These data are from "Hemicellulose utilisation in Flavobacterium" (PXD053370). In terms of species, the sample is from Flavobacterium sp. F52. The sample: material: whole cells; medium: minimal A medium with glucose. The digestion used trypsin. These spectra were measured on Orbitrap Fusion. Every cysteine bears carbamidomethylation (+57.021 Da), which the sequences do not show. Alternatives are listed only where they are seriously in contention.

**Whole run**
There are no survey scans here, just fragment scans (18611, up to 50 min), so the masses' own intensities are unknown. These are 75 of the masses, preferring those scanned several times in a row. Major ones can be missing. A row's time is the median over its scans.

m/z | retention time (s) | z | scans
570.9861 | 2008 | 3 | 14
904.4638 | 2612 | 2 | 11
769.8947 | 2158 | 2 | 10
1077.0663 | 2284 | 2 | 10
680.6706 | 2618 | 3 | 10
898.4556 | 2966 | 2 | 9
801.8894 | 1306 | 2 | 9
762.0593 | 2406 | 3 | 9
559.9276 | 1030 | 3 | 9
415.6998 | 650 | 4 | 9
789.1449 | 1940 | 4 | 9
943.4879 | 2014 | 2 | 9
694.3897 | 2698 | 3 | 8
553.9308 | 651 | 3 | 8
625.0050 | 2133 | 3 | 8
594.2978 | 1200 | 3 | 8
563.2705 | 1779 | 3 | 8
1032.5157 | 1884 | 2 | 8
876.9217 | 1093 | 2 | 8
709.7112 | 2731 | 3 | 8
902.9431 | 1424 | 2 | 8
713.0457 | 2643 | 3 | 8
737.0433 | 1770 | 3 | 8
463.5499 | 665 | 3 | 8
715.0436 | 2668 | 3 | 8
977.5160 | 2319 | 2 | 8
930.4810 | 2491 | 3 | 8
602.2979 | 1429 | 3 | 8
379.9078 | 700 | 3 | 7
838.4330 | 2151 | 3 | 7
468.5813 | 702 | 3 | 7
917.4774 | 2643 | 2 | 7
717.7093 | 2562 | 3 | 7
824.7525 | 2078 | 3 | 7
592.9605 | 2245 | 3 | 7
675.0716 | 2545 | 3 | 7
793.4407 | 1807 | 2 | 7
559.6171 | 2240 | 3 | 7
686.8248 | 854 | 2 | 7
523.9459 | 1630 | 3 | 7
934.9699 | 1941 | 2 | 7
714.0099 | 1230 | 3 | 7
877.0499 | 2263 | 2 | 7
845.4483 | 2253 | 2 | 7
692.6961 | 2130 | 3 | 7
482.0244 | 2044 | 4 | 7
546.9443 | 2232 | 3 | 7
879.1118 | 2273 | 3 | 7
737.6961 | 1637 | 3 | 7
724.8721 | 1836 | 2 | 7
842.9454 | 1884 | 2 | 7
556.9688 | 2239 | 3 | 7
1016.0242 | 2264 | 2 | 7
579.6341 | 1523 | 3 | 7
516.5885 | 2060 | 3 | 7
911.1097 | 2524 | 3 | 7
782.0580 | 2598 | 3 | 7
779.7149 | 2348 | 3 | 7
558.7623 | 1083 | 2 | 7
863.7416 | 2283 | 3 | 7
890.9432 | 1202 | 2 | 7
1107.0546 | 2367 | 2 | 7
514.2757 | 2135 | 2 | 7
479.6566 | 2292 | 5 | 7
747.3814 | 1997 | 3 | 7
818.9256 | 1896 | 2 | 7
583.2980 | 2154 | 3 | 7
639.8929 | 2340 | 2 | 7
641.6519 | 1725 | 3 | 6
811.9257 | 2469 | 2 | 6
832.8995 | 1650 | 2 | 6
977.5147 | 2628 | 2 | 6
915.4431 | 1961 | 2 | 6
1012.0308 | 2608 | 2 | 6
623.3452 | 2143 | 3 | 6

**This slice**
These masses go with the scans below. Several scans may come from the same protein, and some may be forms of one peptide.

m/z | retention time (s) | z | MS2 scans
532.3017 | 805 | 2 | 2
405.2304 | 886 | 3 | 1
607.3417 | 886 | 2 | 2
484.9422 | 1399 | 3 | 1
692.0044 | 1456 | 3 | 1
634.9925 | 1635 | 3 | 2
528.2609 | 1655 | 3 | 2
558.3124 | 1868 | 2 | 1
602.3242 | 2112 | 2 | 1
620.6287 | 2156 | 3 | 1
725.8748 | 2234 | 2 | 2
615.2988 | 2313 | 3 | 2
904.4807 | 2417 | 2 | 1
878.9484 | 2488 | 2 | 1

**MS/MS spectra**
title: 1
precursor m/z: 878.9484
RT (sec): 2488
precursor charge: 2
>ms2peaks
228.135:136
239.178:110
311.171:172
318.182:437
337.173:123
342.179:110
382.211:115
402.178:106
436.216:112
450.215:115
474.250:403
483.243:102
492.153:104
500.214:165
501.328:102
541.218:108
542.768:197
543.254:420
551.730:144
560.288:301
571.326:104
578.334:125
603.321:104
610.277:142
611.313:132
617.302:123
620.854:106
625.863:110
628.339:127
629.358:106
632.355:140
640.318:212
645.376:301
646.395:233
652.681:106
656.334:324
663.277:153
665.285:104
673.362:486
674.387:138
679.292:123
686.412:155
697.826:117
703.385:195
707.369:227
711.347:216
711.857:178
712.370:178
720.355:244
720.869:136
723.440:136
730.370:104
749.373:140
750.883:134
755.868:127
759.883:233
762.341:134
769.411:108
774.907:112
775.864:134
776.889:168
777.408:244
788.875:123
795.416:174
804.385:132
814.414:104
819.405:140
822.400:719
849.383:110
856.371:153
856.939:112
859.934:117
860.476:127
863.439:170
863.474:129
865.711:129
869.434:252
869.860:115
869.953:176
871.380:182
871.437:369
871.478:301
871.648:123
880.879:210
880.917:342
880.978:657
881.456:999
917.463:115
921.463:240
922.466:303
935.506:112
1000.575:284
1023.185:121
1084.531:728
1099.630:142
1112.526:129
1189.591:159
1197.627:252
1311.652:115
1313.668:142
Marked peaks: y5 (578.33), y6 +E (707.37), y7 +D (822.40), y8 +V (921.46), y9 +Y (1084.53), y9 2+ (542.77), y10 +I (1197.63), y11 +N (1311.65), y11 2+ (656.33), y12 2+ +Q (720.36), y13 2+ +L (776.89), b3 +GFL (318.18), b5 +QN (560.29), b6 +I (673.36), b8 +YV (935.51), y7-H2O (804.39), y12-H2O 2+ (711.35), y12-NH3 2+ (711.86), b5-NH3 (543.25), b7-NH3 (819.41), a6 (645.38), prec-H2O 2+ (869.95)
Leading candidate: GFLQNIYVDEGQFVK (prob. 0.99)

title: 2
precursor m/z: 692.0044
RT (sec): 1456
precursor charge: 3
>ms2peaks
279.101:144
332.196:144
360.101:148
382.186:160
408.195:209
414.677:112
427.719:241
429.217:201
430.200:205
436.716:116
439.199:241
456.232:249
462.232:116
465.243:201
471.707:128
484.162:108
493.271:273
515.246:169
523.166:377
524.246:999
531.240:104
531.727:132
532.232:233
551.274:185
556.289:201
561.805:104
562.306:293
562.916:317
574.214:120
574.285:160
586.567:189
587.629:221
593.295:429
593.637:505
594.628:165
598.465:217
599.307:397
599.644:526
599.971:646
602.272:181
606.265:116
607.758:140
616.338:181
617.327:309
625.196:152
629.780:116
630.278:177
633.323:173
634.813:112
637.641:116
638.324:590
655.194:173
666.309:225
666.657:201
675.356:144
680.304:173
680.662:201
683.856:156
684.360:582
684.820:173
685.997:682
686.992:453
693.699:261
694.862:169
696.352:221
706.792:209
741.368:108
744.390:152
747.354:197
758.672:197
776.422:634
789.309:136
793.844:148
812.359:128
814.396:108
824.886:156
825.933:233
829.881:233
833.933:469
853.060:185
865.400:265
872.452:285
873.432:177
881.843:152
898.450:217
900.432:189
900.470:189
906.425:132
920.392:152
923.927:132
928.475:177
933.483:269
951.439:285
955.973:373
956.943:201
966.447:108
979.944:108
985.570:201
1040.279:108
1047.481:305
Marked peaks: y5 (616.34), y6 +Q (744.39), y7 +Q (872.45), y8 2+ +I (493.27), y9 2+ +H (561.81), y11 2+ +PF (683.86), y13 2+ +GK (776.42), y14 2+ +N(+0.98) (833.93), y14 3+ (556.29), y15 2+ +E (898.45), y16 2+ +D (955.97), b2 +YD (279.10), b4 +EN(+0.98) (523.17), b14 2+ (829.88), y5-NH3 (599.31), y11-NH3 2+ (675.36), prec-H2O 3+ (686.00), int(DEN(+0.98)) (360.10), int(PFH) (382.19)
Leading candidate: YDEN(+0.98)GKPFHIQQAEQIR (prob. 0.99)

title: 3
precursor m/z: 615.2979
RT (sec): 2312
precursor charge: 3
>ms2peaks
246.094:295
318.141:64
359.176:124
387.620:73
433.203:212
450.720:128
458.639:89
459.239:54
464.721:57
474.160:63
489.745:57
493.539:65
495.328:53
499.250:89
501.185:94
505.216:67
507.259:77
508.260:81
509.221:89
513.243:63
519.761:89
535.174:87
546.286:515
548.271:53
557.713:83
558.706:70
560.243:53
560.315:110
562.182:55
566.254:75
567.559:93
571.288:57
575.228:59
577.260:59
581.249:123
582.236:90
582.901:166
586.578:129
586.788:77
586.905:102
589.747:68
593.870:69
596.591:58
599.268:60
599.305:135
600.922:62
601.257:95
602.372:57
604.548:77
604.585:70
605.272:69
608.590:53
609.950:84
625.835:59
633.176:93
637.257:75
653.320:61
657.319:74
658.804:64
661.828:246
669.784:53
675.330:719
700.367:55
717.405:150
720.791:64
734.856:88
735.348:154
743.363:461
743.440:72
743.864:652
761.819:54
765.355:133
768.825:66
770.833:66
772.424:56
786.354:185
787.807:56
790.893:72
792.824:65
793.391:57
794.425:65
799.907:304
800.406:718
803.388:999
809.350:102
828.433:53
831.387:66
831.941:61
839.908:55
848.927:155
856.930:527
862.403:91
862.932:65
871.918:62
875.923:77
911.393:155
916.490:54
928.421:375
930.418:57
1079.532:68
Marked peaks: y3 +EER (433.20), y4 +I (546.29), y5 +E (675.33), y6 +Q (803.39), y8 +YI (1079.53), y10 2+ +KD (661.83), y11 2+ +Y (743.36), y12 2+ +I (799.91), y13 2+ +N (856.93), b2 +MN (246.09), b3 +I (359.18), b6 +YKD (765.36), b7 +Y (928.42), b7 2+ (464.72), y5-H2O (657.32), y6-NH3 (786.35), y10-NH3 2+ (653.32), y11-NH3 2+ (734.86), y12-H2O 2+ (790.89), b4-NH3 (505.22), b7-NH3 (911.39), y11 2+ iso1 (743.86)
Leading candidate: MNIYKDYIQEIEER (prob. 0.99)

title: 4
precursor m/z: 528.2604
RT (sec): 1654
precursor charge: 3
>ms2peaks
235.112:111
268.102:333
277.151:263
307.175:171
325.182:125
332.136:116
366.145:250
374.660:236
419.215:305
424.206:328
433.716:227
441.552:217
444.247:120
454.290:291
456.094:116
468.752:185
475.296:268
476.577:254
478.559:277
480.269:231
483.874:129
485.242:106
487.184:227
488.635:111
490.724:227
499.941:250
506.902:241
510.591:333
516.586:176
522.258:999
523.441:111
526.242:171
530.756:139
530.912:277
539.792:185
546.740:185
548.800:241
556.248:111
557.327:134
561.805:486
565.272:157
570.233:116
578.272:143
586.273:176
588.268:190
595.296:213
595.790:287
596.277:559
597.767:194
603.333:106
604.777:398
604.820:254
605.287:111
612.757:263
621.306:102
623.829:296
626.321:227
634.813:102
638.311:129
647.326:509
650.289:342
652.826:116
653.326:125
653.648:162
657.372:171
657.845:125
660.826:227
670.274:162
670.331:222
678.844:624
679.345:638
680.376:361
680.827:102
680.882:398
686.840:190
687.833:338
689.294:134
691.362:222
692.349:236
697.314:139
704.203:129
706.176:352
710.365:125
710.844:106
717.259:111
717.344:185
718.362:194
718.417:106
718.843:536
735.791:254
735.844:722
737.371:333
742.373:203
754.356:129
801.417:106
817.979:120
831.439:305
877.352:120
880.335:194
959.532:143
Marked peaks: y5 (603.33), y6 +D (718.36), y7 +I (831.44), y8 +K (959.53), y8 2+ (480.27), y9 2+ +Y (561.81), y10 2+ +E (626.32), y12 3+ +AM (485.24), b8 2+ (490.72), b10 2+ +EV (604.78), b12 2+ +LD (718.84), b7-H2O 2+ (424.21), b9-NH3 2+ (546.74), b10-NH3 2+ (596.28), prec-H2O 3+ (522.26)
Leading candidate: EAMEYKIDEVLDK (prob. 0.99)

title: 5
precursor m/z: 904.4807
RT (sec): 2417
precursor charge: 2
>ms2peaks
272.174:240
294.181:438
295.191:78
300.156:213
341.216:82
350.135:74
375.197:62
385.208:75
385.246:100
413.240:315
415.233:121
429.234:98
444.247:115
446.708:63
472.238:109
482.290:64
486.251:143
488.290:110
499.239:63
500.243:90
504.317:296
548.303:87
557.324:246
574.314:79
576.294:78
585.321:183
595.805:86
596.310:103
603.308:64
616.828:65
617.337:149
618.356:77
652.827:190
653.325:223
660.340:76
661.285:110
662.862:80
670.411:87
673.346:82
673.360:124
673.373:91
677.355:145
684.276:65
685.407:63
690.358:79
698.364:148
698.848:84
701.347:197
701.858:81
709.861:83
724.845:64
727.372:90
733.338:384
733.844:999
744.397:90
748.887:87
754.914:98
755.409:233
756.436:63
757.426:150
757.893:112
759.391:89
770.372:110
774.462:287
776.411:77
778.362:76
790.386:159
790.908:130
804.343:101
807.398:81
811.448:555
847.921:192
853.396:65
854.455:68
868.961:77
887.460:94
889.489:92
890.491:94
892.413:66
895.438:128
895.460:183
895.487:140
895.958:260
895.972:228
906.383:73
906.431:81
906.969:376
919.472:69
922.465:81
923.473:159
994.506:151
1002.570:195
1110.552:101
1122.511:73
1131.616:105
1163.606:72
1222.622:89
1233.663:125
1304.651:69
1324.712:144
Marked peaks: nothing assigned
Leading candidate: no reliable match

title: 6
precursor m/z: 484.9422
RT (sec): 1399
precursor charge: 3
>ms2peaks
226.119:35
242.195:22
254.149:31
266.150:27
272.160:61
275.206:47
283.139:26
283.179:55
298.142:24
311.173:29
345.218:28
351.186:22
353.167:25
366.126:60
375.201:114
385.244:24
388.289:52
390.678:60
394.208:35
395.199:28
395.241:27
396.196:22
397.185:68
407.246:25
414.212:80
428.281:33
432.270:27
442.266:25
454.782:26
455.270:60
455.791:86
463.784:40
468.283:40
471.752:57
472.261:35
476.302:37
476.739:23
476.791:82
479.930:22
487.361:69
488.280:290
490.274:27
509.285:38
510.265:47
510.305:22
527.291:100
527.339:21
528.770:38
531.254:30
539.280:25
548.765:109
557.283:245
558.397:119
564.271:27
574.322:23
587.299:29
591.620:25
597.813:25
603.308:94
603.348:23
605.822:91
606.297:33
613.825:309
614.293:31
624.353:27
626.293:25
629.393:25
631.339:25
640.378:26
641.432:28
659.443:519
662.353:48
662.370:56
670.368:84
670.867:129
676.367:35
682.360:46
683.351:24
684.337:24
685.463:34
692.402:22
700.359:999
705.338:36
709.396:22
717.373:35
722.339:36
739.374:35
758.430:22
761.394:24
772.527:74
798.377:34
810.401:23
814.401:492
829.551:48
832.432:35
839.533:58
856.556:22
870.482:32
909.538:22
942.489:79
Marked peaks: y3 +AER (375.20), y4 +L (488.28), y5 +D (603.31), y6 +P (700.36), y7 +N (814.40), y8 +K (942.49), y8 2+ (471.75), y9 2+ +N (528.77), y10 2+ +G (557.28), y11 2+ +I (613.83), y12 2+ +L (670.37), y10-NH3 2+ (548.77), b12-NH3 2+ (631.34), y12 2+ iso1 (670.87)
Leading candidate: LLIGNKNPDLAER (prob. 0.99)

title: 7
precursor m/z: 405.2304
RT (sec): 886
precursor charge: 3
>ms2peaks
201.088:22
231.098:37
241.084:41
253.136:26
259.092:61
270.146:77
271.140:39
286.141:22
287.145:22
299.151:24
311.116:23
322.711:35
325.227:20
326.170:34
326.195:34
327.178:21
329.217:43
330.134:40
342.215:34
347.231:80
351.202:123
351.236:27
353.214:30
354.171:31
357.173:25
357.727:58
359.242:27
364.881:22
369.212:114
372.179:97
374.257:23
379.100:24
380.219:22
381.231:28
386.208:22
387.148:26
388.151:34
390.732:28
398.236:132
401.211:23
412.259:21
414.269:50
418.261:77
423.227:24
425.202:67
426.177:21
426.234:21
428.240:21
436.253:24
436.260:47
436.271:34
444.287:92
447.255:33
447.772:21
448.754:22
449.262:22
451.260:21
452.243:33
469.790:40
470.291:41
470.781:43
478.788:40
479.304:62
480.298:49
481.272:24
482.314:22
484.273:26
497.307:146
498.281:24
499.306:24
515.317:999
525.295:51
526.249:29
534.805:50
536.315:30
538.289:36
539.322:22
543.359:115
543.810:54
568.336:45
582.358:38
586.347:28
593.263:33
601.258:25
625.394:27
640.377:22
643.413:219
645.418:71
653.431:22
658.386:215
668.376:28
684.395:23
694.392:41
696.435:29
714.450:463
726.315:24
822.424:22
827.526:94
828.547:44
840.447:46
Marked peaks: y3 +TVK (347.23), y4 +A (418.26), y5 +P (515.32), y6 +K (643.41), y7 +A (714.45), y7 2+ (357.73), y8 +L (827.53), y8 2+ (414.27), y9 2+ +E (478.79), b4 (387.15), y3-H2O (329.22), y5-H2O (497.31), y5-NH3 (498.28), y6-H2O (625.39), y7-H2O (696.44), y9-H2O 2+ (469.79), y10-NH3 2+ (534.81), int(EE-CO) (231.10), int(EE) (259.09), int(PAT) (270.15), int(PATV) (369.21), int(KPAT) (398.24), y9-H2O 2+ iso1 (470.29)
Leading candidate: GAEELAKPATVK (prob. 0.99)

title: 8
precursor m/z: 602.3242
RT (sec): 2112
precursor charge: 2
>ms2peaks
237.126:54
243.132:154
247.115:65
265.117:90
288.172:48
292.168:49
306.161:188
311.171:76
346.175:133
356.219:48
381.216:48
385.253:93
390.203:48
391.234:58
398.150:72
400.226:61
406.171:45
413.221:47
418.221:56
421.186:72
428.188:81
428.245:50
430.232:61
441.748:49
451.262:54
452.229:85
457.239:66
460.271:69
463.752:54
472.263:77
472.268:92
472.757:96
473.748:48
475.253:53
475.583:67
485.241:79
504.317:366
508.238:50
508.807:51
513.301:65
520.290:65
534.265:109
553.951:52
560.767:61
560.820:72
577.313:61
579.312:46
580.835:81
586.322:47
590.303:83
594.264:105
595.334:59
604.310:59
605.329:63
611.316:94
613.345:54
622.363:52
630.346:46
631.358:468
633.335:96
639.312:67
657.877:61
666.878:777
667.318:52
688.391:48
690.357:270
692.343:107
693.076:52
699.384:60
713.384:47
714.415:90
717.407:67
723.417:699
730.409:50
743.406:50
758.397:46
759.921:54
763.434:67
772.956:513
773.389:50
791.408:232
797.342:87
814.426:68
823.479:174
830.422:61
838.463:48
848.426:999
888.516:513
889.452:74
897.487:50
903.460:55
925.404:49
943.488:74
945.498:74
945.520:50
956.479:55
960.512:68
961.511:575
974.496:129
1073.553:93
Marked peaks: y2 +MR (306.16), y3 +D (421.19), y4 +I (534.27), y5 +V (633.34), y6 +G (690.36), y7 +T (791.41), y8 +G (848.43), y9 +I (961.51), b2 +IE (243.13), b3 +I (356.22), y7-H2O (773.39), y8-H2O (830.42), y9-H2O (943.49), y9-H2O 2+ (472.26)
Leading candidate: IEIGTGVIDMR (prob. 0.99)

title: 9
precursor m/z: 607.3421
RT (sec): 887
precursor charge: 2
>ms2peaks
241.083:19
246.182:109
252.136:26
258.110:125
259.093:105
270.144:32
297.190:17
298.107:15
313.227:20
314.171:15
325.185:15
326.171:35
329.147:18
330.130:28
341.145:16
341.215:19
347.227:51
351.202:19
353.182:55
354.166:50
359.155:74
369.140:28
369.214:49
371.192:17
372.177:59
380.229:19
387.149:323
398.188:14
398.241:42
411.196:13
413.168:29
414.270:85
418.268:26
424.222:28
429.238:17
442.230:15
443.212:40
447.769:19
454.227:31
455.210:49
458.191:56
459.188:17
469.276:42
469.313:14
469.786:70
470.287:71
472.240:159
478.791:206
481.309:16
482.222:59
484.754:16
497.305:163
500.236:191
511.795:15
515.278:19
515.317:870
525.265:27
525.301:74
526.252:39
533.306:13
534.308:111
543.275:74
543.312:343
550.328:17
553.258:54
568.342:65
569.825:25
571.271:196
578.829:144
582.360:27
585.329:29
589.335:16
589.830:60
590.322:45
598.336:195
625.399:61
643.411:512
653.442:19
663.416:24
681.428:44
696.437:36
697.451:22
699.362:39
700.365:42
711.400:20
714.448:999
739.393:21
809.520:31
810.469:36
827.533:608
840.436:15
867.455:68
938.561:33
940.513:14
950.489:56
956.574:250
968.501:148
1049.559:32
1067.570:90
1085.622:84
Same neutral mass as scan 7, at another charge and at about the same time. Shared peaks include scan 7's y3, y4, y5, y6, y7, y8, y8 2+ and y9 2+.
Marked peaks: y2 +VK (246.18), y3 +T (347.23), y4 +A (418.27), y5 +P (515.32), y6 +K (643.41), y7 +A (714.45), y8 +L (827.53), y8 2+ (414.27), y9 +E (956.57), y9 2+ (478.79), y10 +E (1085.62), y10 2+ (543.31), y11 2+ +A (578.83), b3 +GAE (258.11), b4 +E (387.15), b5 +L (500.24), b6 +A (571.27), b7 +K (699.36), b9 +PA (867.46), b10 +T (968.50), b10 2+ (484.75), b11 +V (1067.57), y5-H2O (497.31), y6-H2O (625.40), y7-H2O (696.44), y8-H2O (809.52), y9-H2O (938.56), y9-H2O 2+ (469.79), y10-H2O 2+ (534.31), y11-H2O 2+ (569.83), b4-H2O (369.14), b5-H2O (482.22), b6-H2O (553.26), b10-H2O (950.49), b11-H2O (1049.56), a4 (359.16), a5 (472.24), a6 (543.28), a10 (940.51), prec-H2O 2+ (598.34), int(EE-H2O) (241.08), int(PAT-H2O) (252.14), int(EE) (259.09), int(PAT) (270.14), int(AKP) (297.19), int(ELA) (314.17), int(AEE) (330.13), int(EEL-H2O) (354.17), int(PATV) (369.21), int(EEL) (372.18), int(KPAT) (398.24), int(AEEL) (443.21), y9-H2O 2+ iso1 (470.29)
Leading candidate: GAEELAKPATVK (prob. 0.99)

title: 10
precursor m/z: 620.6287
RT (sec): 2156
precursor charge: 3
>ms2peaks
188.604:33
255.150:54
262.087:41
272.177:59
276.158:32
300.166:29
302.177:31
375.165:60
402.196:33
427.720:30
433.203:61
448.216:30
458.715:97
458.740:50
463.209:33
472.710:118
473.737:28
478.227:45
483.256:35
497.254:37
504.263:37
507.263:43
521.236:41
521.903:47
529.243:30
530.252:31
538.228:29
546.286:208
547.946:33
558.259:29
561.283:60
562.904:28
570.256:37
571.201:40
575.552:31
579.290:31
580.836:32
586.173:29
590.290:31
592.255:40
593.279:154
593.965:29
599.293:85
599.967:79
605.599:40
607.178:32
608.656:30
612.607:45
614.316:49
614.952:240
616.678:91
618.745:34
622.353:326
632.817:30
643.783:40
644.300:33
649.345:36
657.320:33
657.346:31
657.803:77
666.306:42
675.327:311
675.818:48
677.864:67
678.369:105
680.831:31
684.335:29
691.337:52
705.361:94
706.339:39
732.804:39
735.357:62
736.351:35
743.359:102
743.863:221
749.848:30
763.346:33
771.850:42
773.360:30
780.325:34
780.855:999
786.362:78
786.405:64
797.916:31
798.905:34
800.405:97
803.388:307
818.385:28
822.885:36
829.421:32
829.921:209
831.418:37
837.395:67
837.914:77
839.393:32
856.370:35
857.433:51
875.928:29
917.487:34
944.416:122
Against scan 3, this peptide measures about 15.99 Da heavier. The peaks in common include scan 3's y3, y4, y5, y6 and y11 2+. Moved by the same mass, divided by the ion's charge: scan 3's b2 to 262.09, b3 to 375.17, b7 to 944.42, b7 2+ to 472.71.
Marked peaks: y3 +EER (433.20), y4 +I (546.29), y5 +E (675.33), y6 +Q (803.39), y6 2+ (402.20), y7 2+ +I (458.74), y11 2+ (743.36), b2 +M(+15.99)N (262.09), b3 +I (375.17), b4 +Y (538.23), b7 +KDY (944.42), b7 2+ (472.71), b9 2+ +IQ (593.28), b10 2+ +E (657.80), y5-H2O (657.32), y6-NH3 (786.36), b6-H2O (763.35), prec-CH4SO 3+ (599.29), prec-NH3 3+ (614.95), int(YKDY) (570.26)
Leading candidate: M(+15.99)NIYKDYIQEIEER (prob. 0.99)

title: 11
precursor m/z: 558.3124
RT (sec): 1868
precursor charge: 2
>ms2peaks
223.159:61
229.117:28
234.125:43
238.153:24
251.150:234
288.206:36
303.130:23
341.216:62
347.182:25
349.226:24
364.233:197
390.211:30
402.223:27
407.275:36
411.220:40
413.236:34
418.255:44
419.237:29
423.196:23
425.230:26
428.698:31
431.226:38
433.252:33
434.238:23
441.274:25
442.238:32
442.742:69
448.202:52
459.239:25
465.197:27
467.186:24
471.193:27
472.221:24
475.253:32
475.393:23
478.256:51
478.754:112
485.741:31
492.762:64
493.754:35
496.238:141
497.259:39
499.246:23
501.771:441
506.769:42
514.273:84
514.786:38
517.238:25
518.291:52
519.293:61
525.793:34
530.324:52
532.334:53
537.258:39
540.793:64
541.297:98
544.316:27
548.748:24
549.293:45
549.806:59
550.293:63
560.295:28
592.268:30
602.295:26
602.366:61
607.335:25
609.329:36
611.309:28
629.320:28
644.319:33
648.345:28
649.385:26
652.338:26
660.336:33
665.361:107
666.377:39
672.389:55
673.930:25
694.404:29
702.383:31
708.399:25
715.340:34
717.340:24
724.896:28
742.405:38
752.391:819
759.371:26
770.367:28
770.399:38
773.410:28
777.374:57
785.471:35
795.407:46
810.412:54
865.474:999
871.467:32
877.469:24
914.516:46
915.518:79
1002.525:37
Marked peaks: y2 +IR (288.21), y4 +TE (518.29), y5 +F (665.36), y6 +S (752.39), y7 +L (865.47), y8 +H (1002.53), y8 2+ (501.77), b2 +LH (251.15), b3 +L (364.23), y8-H2O 2+ (492.76), b4-H2O (433.25), b7-H2O (810.41), a2 (223.16), prec-NH3 2+ (549.81), int(SFTE) (465.20)
Leading candidate: LHLSFTEIR (prob. 0.99)

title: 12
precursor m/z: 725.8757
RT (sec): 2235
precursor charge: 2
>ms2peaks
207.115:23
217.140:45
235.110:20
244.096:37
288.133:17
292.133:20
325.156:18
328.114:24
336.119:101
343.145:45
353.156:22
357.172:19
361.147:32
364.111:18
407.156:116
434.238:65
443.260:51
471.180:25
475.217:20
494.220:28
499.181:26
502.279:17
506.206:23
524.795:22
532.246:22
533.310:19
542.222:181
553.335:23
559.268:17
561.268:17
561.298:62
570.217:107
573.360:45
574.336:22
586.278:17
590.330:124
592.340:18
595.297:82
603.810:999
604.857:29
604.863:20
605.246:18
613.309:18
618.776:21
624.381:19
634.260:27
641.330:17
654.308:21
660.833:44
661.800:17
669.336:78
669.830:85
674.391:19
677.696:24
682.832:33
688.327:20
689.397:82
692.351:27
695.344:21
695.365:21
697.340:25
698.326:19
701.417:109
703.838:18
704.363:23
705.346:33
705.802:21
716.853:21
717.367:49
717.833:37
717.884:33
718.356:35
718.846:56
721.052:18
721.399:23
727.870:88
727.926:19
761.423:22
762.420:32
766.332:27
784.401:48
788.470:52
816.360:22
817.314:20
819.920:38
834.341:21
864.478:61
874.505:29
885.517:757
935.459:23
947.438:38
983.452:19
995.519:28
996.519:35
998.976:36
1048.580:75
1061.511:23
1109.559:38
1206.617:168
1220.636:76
Marked peaks: y5 (573.36), y6 +Q (701.42), y7 +Y (864.48), y8 +M (995.52), y9 +N (1109.56), y10 +P (1206.62), y10 2+ (603.81), y11 2+ +M (669.34), y10-NH3 2+ (595.30), prec-NH3 2+ (717.37), int(PNMY) (506.21), int(PNMYQ) (634.26), y8 iso1 (996.52)
Leading candidate: IMPNMYQAELLK (prob. 0.99)

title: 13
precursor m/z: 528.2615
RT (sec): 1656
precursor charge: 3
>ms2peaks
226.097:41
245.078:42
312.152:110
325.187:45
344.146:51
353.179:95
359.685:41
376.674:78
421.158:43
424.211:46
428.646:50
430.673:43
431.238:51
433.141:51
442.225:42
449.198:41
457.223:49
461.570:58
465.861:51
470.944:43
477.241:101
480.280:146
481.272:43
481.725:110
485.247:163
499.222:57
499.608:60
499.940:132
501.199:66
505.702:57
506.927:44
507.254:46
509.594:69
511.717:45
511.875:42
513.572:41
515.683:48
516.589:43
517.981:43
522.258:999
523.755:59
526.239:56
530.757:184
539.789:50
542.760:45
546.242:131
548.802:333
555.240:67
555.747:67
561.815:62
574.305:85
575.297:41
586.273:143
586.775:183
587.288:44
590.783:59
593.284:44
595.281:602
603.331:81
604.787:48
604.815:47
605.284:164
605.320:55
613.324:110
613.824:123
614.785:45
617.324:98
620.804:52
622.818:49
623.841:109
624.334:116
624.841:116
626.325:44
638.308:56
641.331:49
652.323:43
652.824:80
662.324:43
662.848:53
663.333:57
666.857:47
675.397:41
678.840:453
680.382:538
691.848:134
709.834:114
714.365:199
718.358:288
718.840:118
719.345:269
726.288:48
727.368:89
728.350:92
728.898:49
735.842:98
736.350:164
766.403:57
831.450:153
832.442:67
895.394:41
Same precursor as scan 4 and at about the same time. Recurring here: scan 4's b12 2+, y5, y6, y7, y8 2+, y9 2+, y10 2+ and y12 3+.
Marked peaks: y5 (603.33), y6 +D (718.36), y6 2+ (359.69), y7 +I (831.45), y8 2+ +K (480.28), y9 2+ +Y (561.82), y10 2+ +E (626.33), y11 2+ +M (691.85), y11 3+ (461.57), y12 2+ +A (727.37), y12 3+ (485.25), b6 2+ (376.67), b9 2+ +IDE (555.24), b10 2+ +V (604.79), b12 2+ +LD (718.84), y10-H2O 2+ (617.32), b7-H2O 2+ (424.21), b8-H2O 2+ (481.73), b9-H2O 2+ (546.24), b11-H2O 2+ (652.32), b12-H2O 2+ (709.83), prec-H2O 3+ (522.26), int(DEV) (344.15), b9 2+ iso1 (555.75)
Leading candidate: EAMEYKIDEVLDK (prob. 0.99)

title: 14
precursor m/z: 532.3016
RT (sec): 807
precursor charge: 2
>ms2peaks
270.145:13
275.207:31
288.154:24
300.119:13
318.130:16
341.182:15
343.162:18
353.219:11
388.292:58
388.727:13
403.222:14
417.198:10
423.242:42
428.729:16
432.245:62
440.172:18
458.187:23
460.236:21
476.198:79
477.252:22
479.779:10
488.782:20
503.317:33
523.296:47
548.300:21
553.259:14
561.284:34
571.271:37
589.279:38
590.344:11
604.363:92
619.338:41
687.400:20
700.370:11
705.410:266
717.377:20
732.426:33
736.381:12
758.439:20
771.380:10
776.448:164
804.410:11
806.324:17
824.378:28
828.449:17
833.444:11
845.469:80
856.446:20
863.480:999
Marked peaks: y2 +KK (275.21), y3 +L (388.29), y4 +D (503.32), y5 +T (604.36), y6 +T (705.41), y7 +A (776.45), y7 2+ (388.73), y8 +S (863.48), y8 2+ (432.25), y9 2+ +I (488.78), b3 +SIS (288.15), b5 +AT (460.24), b6 +T (561.28), y6-H2O (687.40), y7-H2O (758.44), y8-H2O (845.47), y8-H2O 2+ (423.24), y9-H2O 2+ (479.78), b3-H2O (270.15), b4-H2O (341.18), b8-H2O (771.38), prec-H2O 2+ (523.30), int(TTD-H2O) (300.12), int(TTD) (318.13)
Leading candidate: SISATTDLKK (prob. 0.99)

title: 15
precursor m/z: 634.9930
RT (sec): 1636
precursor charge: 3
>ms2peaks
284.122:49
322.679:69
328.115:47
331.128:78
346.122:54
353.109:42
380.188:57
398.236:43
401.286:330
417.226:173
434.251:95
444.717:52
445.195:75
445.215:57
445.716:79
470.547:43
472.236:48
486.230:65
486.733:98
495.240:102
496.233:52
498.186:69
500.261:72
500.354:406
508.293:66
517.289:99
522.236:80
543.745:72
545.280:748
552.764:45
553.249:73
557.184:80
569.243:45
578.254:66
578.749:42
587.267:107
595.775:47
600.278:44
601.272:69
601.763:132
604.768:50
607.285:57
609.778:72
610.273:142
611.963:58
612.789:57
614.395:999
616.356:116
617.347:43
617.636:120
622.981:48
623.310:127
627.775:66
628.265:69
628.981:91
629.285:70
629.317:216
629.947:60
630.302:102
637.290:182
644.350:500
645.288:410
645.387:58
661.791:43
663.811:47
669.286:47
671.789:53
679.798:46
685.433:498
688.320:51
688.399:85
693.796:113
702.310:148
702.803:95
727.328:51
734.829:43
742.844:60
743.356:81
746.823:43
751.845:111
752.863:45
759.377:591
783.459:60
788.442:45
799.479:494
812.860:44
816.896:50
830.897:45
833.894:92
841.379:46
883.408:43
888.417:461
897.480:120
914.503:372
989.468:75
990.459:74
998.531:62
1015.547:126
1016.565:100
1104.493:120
Marked peaks: y3 +LLR (401.29), y4 +V (500.35), y5 +N (614.40), y6 +A (685.43), y7 +N (799.48), y8 +D (914.50), y9 +T (1015.55), b3 +RPY (417.23), b4 +Q (545.28), b5 +V (644.35), b5 2+ (322.68), b6 +D (759.38), b6 2+ (380.19), b7 +E (888.42), b7 2+ (444.72), b8 +T (989.47), b8 2+ (495.24), b9 +D (1104.49), b10 2+ +N (609.78), b11 2+ +A (645.29), b12 2+ +N (702.31), b13 2+ +V (751.85), y8-NH3 (897.48), y9-NH3 (998.53), y14-NH3 2+ (816.90), b8-H2O 2+ (486.23), b9-H2O 2+ (543.75), b12-NH3 2+ (693.80), b13-H2O 2+ (742.84), a4 (517.29), a5 (616.36), prec-H2O 3+ (628.98), prec-NH3 3+ (629.32), int(DET-H2O) (328.12), int(DET) (346.12), int(ANVL) (398.24), int(VDET) (445.20), b7 2+ iso1 (445.22)
Leading candidate: RPYQVDETDNANVLLR (prob. 0.99)

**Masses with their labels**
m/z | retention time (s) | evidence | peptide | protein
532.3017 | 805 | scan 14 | SISATTDLKK | DUF3347 domain-containing protein (A0AAC9GID2)
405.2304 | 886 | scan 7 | GAEELAKPATVK | -
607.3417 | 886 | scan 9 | GAEELAKPATVK | -
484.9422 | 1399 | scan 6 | LLIGNKNPDLAER | -
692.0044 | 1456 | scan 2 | YDEN(+0.98)GKPFHIQQAEQIR | Alkanal monooxygenase alpha chain (A0A1G5G9Y7)
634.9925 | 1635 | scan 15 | RPYQVDETDNANVLLR | -
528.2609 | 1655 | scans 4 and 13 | EAMEYKIDEVLDK | -
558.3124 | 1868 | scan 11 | LHLSFTEIR | Efflux pump periplasmic linker BepF (A0AAC9GIR9)
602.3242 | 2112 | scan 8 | IEIGTGVIDMR | Alkanal monooxygenase alpha chain (A0A1G5G9Y7)
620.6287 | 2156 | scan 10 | M(+15.99)NIYKDYIQEIEER | -
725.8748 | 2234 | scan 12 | IMPNMYQAELLK | Efflux pump periplasmic linker BepF (A0AAC9GIR9)
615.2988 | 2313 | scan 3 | MNIYKDYIQEIEER | -
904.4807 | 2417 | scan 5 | unknown | -
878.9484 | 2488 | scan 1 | GFLQNIYVDEGQFVK | Efflux pump periplasmic linker BepF (A0AAC9GIR9)

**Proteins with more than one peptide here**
- Scans 1, 11 and 12: 3 peptides of Efflux pump periplasmic linker BepF (bepF_1, A0AAC9GIR9, Flavobacterium anhuiense). These scans cover residues 66-80, 88-99 and 147-155 of its 360 residues.
- Scans 2 and 8: 2 peptides of Alkanal monooxygenase alpha chain (luxA_1, A0A1G5G9Y7, Flavobacterium anhuiense). These scans cover residues 73-83 and 210-226 of its 340 residues.